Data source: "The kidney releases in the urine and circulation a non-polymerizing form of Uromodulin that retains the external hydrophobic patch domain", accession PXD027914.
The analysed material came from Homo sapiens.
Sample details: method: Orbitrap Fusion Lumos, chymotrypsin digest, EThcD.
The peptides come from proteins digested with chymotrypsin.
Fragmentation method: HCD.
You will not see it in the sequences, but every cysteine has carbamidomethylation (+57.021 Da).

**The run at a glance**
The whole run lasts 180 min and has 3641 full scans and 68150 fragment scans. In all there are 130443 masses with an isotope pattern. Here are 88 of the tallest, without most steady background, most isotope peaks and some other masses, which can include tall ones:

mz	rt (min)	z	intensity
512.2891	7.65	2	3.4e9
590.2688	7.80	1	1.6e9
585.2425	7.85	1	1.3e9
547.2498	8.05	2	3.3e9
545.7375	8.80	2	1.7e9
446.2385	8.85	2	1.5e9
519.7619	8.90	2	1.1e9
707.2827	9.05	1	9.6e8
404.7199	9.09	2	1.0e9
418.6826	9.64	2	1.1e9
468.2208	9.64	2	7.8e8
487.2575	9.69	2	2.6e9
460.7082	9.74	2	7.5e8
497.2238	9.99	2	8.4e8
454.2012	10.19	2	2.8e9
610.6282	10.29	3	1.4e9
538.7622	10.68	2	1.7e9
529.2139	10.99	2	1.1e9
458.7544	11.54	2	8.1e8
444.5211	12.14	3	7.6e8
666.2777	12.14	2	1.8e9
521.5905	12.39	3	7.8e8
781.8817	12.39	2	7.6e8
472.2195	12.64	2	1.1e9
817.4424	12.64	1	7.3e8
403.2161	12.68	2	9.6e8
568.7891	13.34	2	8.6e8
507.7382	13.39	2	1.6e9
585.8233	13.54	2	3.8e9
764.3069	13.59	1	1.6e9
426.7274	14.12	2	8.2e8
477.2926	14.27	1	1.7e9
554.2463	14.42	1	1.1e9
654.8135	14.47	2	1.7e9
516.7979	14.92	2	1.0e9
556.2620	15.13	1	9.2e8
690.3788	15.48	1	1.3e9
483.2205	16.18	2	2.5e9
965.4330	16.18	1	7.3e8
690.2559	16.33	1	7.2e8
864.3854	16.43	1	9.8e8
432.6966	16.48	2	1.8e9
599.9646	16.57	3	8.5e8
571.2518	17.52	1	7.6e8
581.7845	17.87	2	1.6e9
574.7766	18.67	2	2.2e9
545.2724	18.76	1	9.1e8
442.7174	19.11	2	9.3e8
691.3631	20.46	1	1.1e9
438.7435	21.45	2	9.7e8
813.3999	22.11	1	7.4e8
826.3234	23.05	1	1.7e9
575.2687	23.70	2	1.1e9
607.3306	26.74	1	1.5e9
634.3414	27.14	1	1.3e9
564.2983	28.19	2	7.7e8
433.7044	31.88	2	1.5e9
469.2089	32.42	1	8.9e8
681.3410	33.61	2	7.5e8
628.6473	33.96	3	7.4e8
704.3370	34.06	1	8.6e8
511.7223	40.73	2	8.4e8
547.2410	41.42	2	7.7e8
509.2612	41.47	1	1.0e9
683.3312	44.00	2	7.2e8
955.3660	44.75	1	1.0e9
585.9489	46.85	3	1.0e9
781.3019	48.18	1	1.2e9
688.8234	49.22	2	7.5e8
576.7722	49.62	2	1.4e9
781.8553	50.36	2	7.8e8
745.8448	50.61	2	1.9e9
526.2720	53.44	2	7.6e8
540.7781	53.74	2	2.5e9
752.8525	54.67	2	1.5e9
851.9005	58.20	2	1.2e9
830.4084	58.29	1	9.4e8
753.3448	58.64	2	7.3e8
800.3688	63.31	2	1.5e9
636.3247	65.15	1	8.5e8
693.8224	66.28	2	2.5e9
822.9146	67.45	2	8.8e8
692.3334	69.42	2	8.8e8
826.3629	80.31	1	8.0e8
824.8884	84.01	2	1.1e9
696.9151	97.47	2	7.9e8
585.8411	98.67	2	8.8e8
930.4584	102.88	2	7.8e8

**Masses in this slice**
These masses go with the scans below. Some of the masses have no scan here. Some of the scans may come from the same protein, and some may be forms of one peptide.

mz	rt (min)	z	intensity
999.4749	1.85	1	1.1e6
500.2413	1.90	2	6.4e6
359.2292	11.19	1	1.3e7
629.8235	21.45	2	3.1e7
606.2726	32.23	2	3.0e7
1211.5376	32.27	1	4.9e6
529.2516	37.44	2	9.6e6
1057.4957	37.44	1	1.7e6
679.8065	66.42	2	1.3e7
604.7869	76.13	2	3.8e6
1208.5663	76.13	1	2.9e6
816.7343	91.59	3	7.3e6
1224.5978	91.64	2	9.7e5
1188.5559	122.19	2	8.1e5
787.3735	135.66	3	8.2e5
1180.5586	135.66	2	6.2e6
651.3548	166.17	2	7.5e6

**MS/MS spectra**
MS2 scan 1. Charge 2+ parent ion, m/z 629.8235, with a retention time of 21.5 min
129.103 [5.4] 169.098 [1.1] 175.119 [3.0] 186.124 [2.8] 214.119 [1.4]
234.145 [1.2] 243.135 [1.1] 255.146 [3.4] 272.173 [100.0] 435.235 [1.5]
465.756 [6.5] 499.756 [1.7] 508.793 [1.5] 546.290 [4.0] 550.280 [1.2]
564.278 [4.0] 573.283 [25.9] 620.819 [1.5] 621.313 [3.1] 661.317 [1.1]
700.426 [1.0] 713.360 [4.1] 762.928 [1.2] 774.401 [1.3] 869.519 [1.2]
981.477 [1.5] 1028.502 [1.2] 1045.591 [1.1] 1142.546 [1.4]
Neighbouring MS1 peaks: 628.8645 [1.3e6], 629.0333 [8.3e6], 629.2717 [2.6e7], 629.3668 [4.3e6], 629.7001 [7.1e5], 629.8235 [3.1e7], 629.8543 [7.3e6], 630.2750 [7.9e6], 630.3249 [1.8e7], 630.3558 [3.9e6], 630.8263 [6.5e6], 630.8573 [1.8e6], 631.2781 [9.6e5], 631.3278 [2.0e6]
Likeliest peptide: VNDRLDREEL [0.99]
Fragment assignments: y7^2 465.756; b6 713.360; b9^2 564.278; y4 546.290; parent-NH3^2 621.313; a2 186.124; b8^2 499.756; parent-H2O^2 620.819; b7^2 435.235; b8-NH3 981.477; b2 214.119; y9-NH3 1142.546; y6 774.401; y8-NH3 1028.502; y5 661.317; y2-H2O 243.135

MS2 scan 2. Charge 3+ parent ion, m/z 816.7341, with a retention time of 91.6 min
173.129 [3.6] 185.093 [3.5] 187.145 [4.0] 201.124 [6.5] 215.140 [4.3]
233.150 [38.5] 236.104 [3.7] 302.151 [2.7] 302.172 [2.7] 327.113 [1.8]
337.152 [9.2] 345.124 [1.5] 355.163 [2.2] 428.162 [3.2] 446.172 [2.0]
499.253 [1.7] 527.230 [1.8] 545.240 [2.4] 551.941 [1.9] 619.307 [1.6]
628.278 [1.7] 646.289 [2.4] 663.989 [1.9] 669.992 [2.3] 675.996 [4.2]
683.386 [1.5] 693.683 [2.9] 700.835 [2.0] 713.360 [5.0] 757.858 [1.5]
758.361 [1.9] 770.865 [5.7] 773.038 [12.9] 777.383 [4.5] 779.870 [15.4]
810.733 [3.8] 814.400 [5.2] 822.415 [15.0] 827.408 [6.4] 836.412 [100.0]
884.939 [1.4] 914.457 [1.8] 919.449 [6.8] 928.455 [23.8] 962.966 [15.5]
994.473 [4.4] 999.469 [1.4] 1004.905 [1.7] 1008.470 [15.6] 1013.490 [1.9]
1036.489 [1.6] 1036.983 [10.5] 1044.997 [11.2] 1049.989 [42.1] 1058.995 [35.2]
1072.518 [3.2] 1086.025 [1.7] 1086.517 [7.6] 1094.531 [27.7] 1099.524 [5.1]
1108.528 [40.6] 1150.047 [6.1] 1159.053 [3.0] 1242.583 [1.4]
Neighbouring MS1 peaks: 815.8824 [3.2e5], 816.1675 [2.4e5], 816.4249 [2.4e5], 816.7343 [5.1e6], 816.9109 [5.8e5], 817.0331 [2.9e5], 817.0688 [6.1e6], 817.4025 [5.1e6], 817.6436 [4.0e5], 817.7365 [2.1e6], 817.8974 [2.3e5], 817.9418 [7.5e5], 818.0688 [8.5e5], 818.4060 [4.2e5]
Likeliest peptide: VNDRLDREELCGTLPSCTVTL [0.99]
Fragment assignments: b14^2 836.412; b18-H2O^2 1049.989; b19^2 1108.528; y2 233.150; b18^2 1058.995; b16^2 928.455; b17^2 1008.470; b13^2 779.870; b16-H2O^2 919.449; internal-TV 201.124; b14-H2O^2 827.408; b20-H2O^2 1150.047; b13-H2O^2 770.865; b19-H2O^2 1099.524; b6 713.360; y7 777.383; y2-H2O 215.140; parent-H2O^3 810.733; internal-TV-CO 173.129; internal-PS 185.093; b20^2 1159.053; internal-TVT 302.172; internal-PSCTVT 646.289; internal-PSCTV 545.240; b11^2 700.835; internal-PSCT 446.172; internal-PSC-H2O 327.113; internal-PSC 345.124; b15^2 884.939; b17-H2O^2 999.469

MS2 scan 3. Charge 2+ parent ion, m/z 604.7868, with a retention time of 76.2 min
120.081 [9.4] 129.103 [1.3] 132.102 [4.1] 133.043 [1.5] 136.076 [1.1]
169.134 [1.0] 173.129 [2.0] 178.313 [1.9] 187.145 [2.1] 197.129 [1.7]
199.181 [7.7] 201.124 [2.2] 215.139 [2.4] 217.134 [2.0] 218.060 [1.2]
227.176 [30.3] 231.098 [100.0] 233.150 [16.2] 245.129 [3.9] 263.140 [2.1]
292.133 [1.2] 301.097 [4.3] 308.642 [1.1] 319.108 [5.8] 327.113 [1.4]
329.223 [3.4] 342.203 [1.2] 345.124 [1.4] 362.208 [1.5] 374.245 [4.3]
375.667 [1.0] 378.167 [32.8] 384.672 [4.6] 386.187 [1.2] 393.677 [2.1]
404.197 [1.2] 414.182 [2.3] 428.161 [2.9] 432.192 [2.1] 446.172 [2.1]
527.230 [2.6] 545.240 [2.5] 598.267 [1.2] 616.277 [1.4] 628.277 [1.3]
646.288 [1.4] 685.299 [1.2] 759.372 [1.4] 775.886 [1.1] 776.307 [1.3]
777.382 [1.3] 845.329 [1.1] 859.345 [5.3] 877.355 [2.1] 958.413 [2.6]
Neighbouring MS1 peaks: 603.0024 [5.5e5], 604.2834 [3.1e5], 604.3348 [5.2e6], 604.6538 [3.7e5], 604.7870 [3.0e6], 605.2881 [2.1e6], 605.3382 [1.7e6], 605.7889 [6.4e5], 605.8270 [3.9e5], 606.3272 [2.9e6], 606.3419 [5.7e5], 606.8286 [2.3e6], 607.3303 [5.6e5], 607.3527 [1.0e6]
Likeliest peptide: CGTLPSCTVTL [0.99]
Fragment assignments: y2 233.150; b3 319.108; b8-H2O 859.345; b3-H2O 301.097; y1 132.102; b9-H2O 958.413; y2-H2O 215.139; b4-H2O 414.182; b8 877.355; b4 432.192; a1 133.043; b6 616.277; y7-H2O 759.372; y7 777.382; b7 776.307; b6-H2O 598.267; a4 404.197; b2 218.060

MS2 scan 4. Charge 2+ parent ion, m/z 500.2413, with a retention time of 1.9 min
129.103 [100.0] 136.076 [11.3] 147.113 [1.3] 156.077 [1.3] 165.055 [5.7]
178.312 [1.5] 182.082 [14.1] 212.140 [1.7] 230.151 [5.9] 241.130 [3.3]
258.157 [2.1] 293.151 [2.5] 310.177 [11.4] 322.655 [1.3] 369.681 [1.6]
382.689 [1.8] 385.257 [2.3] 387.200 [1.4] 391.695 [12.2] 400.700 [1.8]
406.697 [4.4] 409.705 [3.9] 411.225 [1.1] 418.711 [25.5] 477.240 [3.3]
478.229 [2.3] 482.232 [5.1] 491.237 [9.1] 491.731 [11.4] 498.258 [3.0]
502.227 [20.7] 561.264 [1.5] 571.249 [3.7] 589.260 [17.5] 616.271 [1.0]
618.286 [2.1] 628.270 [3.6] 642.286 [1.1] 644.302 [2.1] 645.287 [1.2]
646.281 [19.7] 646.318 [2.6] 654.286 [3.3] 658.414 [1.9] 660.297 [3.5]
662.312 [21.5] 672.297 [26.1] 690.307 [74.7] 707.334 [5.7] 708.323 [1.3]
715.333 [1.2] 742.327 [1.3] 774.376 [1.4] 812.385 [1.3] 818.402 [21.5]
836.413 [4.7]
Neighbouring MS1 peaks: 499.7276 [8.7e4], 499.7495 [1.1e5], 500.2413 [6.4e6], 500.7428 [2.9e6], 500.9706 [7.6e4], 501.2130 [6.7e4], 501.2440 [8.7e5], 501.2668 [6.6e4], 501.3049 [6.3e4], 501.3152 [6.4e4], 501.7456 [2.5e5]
Likeliest peptide: TREDSTKY [0.99]
Fragment assignments: b6 690.307; b6-H2O 672.297; a6 662.312; b7 818.402; b4 502.227; b5 589.260; y1 182.082; y2 310.177; parent-NH3^2 491.731; Y immonium 136.076; parent-H2O^2 491.237; internal-TK 230.151; b7^2 409.705; b5-H2O 571.249; b2-NH3 241.130; y4 498.258; y2-NH3 293.151; b2 258.157; b7-H2O^2 400.700; internal-TK-H2O 212.140; a5 561.264; b3 387.200; y6 742.327; y3 411.225

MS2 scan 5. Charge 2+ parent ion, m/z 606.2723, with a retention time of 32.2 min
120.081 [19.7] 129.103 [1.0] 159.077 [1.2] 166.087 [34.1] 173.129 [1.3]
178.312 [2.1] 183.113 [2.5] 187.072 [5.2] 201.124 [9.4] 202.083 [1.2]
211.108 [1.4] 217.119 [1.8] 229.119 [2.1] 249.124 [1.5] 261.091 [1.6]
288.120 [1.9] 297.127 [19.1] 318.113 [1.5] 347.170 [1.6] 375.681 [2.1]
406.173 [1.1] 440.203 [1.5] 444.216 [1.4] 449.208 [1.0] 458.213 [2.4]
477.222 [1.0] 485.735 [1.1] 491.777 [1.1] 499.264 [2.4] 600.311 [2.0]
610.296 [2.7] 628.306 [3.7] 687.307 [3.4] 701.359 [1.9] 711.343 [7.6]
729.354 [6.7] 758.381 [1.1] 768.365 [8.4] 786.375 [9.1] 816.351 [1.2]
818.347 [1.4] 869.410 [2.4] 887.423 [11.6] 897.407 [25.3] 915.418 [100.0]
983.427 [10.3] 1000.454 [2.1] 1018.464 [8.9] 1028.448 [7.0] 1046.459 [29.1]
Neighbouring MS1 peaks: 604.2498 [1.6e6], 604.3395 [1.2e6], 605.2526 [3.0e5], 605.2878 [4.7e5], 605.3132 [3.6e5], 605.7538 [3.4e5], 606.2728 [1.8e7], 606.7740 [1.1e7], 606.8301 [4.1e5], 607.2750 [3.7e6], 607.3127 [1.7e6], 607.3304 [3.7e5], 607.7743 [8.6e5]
Likeliest peptide: EVNRETGEMF [0.99]
Fragment assignments: b8 915.418; y1 166.087; b9 1046.459; b8-H2O 897.407; F immonium 120.081; y2 297.127; a8 887.423; y8 983.427; a2 201.124; b7 786.375; a9 1018.464; b7-H2O 768.365; b6-H2O 711.343; b9-H2O 1028.448; b6 729.354; internal-GE 187.072; b5 628.306; b5-H2O 610.296; b4 499.264; b8^2 458.213; b2 229.119; a5 600.311; a6 701.359; internal-ETG 288.120; internal-EM 261.091; internal-GEM 318.113; b2-H2O 211.108; internal-TG 159.077; a7 758.381; b8-H2O^2 449.208

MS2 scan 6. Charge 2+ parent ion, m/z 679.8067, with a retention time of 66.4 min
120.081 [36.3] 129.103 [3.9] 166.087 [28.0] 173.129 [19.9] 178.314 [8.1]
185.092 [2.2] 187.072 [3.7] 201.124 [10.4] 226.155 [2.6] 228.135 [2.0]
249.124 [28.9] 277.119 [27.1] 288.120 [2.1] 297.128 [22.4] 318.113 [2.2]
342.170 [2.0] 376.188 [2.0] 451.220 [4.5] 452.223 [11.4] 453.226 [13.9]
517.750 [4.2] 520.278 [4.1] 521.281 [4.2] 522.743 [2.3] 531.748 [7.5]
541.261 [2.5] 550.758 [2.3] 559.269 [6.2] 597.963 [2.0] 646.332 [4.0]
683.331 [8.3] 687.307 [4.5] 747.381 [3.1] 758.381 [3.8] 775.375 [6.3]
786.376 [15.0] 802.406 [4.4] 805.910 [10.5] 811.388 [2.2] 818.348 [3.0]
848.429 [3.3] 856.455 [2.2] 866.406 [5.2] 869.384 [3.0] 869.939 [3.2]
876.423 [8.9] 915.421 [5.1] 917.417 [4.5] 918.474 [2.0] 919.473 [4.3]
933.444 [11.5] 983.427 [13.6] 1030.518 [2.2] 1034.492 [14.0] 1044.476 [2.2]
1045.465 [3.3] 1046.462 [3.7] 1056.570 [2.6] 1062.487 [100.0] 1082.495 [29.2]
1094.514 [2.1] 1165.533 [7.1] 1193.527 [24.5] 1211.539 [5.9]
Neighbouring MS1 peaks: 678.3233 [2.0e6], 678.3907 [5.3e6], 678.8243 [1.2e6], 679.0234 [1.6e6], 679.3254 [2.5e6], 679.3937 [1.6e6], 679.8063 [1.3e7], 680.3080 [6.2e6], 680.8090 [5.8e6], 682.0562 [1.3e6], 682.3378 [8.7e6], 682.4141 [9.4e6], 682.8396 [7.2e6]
Against scan 5, the neutral mass is about 147.07 Da heavier. Recurring here: scan 5's y1, y2 and y8. Moved by the same mass: that scan's b2 to 376.188 (b3 here), b4 to 646.332 (b5 here), b5 to 775.375 (b6 here), b6 to 876.423 (b7 here), b7 to 933.444 (b8 here).
Likeliest peptide: FEVNRETGEMF [0.99]
Fragment assignments: b9 1062.487; F immonium 120.081; y9 1082.495; a2 249.124; y1 166.087; b2 277.119; b10 1193.527; y2 297.128; a9 1034.492; y8 983.427; b8 933.444; b7 876.423; b9^2 531.748; a10 1165.533; b6 775.375; y10 1211.539; b5 646.332; b9-NH3 iso1 1046.462; internal-GE 187.072; b9-NH3 1045.465; a7 848.429; a6 747.381; y7 869.384; b9-H2O^2 522.743; internal-GEM 318.113; b9-H2O 1044.476; internal-ETG 288.120; b3 376.188

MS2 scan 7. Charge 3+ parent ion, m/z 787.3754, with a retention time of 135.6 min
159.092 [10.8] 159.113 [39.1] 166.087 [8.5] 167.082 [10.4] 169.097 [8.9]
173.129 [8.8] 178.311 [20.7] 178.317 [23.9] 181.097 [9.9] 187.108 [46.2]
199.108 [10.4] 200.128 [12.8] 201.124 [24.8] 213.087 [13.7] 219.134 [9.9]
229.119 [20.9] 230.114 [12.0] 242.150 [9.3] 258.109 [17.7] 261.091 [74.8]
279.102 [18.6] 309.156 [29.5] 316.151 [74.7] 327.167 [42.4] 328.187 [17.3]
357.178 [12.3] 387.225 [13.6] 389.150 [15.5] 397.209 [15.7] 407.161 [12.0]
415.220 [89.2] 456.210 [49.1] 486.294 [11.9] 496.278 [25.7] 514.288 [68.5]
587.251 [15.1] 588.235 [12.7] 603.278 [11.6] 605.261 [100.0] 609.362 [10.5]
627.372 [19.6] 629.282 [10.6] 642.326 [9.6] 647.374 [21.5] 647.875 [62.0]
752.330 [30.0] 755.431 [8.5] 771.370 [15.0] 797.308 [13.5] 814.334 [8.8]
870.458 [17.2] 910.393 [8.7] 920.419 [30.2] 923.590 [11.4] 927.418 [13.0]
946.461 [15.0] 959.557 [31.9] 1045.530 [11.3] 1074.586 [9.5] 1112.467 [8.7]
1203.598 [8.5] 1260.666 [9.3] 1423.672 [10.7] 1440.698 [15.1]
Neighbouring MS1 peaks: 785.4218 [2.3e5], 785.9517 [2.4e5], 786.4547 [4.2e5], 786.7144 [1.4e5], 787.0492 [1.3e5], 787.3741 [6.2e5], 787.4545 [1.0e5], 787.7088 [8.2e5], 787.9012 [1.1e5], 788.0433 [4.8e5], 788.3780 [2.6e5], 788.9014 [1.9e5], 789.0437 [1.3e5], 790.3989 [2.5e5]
Likeliest peptide: SVEVVIQDINDNNPAFPTQEM [0.99]
Fragment assignments: y5 605.261; b4 415.220; y2-H2O 261.091; b3 316.151; b5 514.288; internal-PTQE 456.210; b2 187.108; internal-PTQ 327.167; a2 159.113; y8 920.419; y6 752.330; internal-PTQ-H2O 309.156; b5-H2O 496.278; internal-VE-CO 201.124; internal-VE 229.119; b6 627.372; y2 279.102; internal-QE 258.109; internal-VEV 328.187; b8 870.458; b4-H2O 397.209; y3-H2O 389.150; b13 1440.698; y5-H2O 587.251; a4 387.225; y5-NH3 588.235; internal-IQD 357.178; y3 407.161; internal-TQ 230.114; a5 486.294; b13-NH3 1423.672; b6-H2O 609.362; internal-PT 199.108; internal-PT-H2O 181.097; internal-PAFPTQ 642.326; internal-IQ 242.150; b2-H2O 169.097; b7 755.431

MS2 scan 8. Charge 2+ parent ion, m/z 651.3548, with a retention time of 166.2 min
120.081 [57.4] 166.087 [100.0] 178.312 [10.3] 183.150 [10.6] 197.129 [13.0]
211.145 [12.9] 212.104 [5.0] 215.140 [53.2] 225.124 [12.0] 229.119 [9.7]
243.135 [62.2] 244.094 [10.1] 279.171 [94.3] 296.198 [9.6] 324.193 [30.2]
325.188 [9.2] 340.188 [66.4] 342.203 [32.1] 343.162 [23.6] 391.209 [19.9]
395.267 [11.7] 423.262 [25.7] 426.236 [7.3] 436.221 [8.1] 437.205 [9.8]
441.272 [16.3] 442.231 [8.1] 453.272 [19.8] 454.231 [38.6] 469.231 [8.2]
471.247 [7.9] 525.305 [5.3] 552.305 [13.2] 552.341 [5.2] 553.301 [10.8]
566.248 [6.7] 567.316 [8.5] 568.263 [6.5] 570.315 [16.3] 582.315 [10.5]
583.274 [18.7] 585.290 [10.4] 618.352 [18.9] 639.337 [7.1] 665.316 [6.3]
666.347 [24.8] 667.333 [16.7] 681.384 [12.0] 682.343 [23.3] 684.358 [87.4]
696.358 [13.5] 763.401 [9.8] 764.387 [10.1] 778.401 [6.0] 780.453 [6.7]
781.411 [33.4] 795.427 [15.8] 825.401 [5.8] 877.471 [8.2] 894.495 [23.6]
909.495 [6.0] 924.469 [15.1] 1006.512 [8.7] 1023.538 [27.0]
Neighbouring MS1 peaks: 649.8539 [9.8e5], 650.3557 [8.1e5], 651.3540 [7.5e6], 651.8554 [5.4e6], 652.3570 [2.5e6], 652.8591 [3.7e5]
Likeliest peptide: ELVVENPLELF [0.99]
Fragment assignments: y1 166.087; y2 279.171; b6 684.358; internal-PLE 340.188; b2 243.135; F immonium 120.081; a2 215.140; internal-ENPL 454.231; b7 781.411; b3 342.203; b3-H2O 324.193; b9 1023.538; b4-H2O 423.262; b6-H2O 666.347; internal-VEN 343.162; b8 894.495; internal-PLEL 453.272; y5 618.352; b6-NH3 667.333; b5 570.315; b4 441.272; b5-H2O 552.305; internal-PL 211.145; b2-H2O 225.124; internal-PL-CO 183.150; internal-EN 244.094; b7-NH3 764.387; b7-H2O 763.401; internal-VE 229.119; internal-NPL 325.188; b9-NH3 1006.512; b8-NH3 877.471; internal-VVEN 442.231; internal-NP 212.104

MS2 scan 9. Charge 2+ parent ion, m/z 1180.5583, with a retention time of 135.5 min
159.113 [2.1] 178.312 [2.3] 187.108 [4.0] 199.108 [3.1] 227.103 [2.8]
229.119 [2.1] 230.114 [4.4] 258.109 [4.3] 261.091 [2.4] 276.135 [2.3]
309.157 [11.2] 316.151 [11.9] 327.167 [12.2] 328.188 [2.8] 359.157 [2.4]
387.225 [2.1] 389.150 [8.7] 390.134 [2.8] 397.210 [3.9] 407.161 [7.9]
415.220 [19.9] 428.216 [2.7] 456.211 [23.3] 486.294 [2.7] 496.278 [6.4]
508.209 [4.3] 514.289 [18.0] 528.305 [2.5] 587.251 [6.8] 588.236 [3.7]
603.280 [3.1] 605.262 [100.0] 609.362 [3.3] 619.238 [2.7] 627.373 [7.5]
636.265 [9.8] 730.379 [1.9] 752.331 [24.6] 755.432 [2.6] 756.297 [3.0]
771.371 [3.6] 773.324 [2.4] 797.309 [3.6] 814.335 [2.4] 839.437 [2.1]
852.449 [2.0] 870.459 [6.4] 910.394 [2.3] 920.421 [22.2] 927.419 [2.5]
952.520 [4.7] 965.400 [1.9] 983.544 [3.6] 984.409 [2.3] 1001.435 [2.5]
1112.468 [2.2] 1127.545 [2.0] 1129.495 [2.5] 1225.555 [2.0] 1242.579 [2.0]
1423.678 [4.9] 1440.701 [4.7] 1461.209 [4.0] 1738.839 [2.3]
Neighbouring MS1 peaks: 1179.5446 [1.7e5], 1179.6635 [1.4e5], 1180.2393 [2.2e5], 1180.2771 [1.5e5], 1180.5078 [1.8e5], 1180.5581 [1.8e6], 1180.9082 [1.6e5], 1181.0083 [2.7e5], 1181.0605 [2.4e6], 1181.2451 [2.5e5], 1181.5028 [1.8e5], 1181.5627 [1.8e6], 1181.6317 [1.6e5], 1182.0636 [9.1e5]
The same neutral mass as scan 7, in a different charge state and at about the same time. Shared peaks include scan 7's b6, b7, b8, b13, y3, y5, y6 and y8.
Likeliest peptide: SVEVVIQDINDNNPAFPTQEM [0.99]
Fragment assignments: y5 605.262; y6 752.331; internal-PTQE 456.211; y8 920.421; b4 415.220; b5 514.289; internal-PTQ 327.167; b3 316.151; internal-PTQ-H2O 309.157; y3-H2O 389.150; y3 407.161; b6 627.373; y5-H2O 587.251; b5-H2O 496.278; b8 870.459; b13-NH3 1423.678; b13 1440.701; internal-TQ 230.114; y4 508.209; internal-QE 258.109; b2 187.108; b4-H2O 397.210; y5-NH3 588.236; b9 983.544; b6-H2O 609.362; internal-PT 199.108; y3-NH3 390.134; internal-VEV 328.188; a5 486.294; b7 755.432; y2-H2O 261.091; internal-TQE 359.157; b16-NH3 1738.839; a4 387.225; internal-VE 229.119; a2 159.113; b8-H2O 852.449

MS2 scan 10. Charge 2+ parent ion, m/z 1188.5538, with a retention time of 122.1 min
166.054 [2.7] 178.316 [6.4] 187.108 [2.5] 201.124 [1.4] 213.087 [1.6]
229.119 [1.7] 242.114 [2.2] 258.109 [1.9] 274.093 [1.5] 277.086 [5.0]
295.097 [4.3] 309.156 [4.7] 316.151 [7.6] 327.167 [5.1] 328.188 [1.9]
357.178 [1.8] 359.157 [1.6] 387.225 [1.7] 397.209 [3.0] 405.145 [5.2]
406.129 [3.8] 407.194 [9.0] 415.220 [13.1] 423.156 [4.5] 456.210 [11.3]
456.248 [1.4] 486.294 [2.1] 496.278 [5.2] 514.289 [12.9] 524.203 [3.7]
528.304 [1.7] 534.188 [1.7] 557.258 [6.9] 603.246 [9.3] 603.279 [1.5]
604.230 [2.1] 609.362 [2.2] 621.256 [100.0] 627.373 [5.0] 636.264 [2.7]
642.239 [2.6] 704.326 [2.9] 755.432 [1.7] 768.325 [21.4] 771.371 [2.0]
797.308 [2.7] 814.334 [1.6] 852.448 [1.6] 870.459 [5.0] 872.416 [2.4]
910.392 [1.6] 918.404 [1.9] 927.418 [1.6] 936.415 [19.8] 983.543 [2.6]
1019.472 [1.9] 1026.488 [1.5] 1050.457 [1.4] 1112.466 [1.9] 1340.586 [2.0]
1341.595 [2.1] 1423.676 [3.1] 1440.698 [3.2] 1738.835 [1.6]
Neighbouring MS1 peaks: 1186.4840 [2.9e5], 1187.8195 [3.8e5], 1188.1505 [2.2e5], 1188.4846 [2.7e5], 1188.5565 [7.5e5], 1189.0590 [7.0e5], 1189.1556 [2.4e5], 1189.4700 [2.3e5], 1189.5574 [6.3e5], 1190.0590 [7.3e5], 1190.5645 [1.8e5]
Relative to scan 7, the neutral mass is about 15.99 Da heavier. Recurring here: scan 7's b2, b3, b4, b5, b6, b7, b8 and b13. Shifted by that mass: scan 7's y2 to 295.097, y3 to 423.156, y5 to 621.256, y6 to 768.325, y8 to 936.415.
Likeliest peptide: SVEVVIQDINDNNPAFPTQEM(ox) [0.99]
Fragment assignments: y5 621.256; y6 768.325; y8 936.415; b4 415.220; b5 514.289; internal-PTQE 456.210; y5-H2O 603.246; b3 316.151; y5-CH4SO 557.258; b5-H2O 496.278; y3-H2O 405.145; internal-PTQ 327.167; b6 627.373; b8 870.459; y2-H2O 277.086; internal-PTQ-H2O 309.156; y3 423.156; y2 295.097; y3-NH3 406.129; y4 524.203; b13 1440.698; b13-NH3 1423.676; b4-H2O 397.209; y6-CH4SO 704.326; y1 166.054; b9 983.543; b2 187.108; y8-CH4SO 872.416; b6-H2O 609.362; a5 486.294; y5-NH3 604.230; internal-VEV 328.188; internal-QE 258.109; y8-H2O 918.404; internal-IQD 357.178; a4 387.225; b7 755.432; internal-VE 229.119; b8-H2O 852.448; b16-NH3 1738.835; y3-CH4SO 359.157; internal-VIQD 456.248; y9 1050.457; internal-VE-CO 201.124

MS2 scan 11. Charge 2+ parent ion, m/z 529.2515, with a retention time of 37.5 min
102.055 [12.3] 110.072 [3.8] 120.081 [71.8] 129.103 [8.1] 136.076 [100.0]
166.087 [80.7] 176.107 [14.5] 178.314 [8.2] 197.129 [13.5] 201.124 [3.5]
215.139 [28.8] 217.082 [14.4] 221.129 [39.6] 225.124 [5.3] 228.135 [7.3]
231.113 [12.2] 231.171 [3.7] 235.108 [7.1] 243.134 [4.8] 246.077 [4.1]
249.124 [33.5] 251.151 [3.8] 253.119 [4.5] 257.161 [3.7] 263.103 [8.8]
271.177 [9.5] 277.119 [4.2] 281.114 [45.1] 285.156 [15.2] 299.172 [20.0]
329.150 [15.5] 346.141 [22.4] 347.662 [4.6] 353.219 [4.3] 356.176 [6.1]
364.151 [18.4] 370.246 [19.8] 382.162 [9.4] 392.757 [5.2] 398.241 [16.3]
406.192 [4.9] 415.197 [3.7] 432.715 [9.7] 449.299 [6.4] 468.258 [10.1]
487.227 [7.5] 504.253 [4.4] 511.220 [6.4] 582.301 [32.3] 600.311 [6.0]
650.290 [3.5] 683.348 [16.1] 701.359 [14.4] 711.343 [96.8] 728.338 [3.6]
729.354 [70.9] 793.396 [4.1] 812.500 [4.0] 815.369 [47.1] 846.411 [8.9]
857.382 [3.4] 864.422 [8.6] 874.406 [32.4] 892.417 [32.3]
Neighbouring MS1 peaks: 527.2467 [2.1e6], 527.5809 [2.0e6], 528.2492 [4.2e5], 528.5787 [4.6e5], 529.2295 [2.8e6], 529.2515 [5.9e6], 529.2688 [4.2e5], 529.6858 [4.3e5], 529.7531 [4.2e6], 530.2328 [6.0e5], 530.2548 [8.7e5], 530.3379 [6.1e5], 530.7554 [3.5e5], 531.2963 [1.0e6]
Likeliest peptide: ELSRNEYF [0.99]
Fragment assignments: Y immonium 136.076; b6-H2O 711.343; y1 166.087; F immonium 120.081; b6 729.354; y6 815.369; b7-H2O 874.406; b5-H2O 582.301; b7 892.417; a2 215.139; y2 329.150; a6 701.359; a1 102.055; b4-H2O 468.258; a7 864.422; internal-SRNE 487.227; b6-H2O^2 356.176; b5 600.311; b2-H2O 225.124; b2 243.134; y5 728.338; internal-LS 201.124

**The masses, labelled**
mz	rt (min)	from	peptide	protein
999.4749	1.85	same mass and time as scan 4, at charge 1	TREDSTKY	PCDHGC3
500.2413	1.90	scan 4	TREDSTKY	PCDHGC3
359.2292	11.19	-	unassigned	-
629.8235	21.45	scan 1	VNDRLDREEL	PCDHGC3
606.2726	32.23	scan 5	EVNRETGEMF	PCDHGC3
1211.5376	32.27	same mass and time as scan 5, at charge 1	EVNRETGEMF	PCDHGC3
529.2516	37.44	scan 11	ELSRNEYF	PCDHGC3
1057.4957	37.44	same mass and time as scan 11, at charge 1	ELSRNEYF	PCDHGC3
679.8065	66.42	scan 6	FEVNRETGEMF	PCDHGC3
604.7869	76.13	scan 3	CGTLPSCTVTL	PCDHGC3
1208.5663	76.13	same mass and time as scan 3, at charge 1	CGTLPSCTVTL	PCDHGC3
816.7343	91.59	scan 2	VNDRLDREELCGTLPSCTVTL	PCDHGC3
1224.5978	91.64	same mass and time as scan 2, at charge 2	VNDRLDREELCGTLPSCTVTL	PCDHGC3
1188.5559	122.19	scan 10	SVEVVIQDINDNNPAFPTQEM(ox)	PCDHGC3
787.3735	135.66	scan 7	SVEVVIQDINDNNPAFPTQEM	PCDHGC3
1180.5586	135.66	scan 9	SVEVVIQDINDNNPAFPTQEM	PCDHGC3
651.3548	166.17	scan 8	ELVVENPLELF	PCDHGC3

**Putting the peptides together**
- Scans 1, 2, 3, 4, 5, 6, 7, 8, 9, 10 and 11: 9 peptides of Protocadherin gamma-C3 (PCDHGC3, Q9UN70). These scans cover residues 77-140, 173-180 and 186-193 of its 934 residues.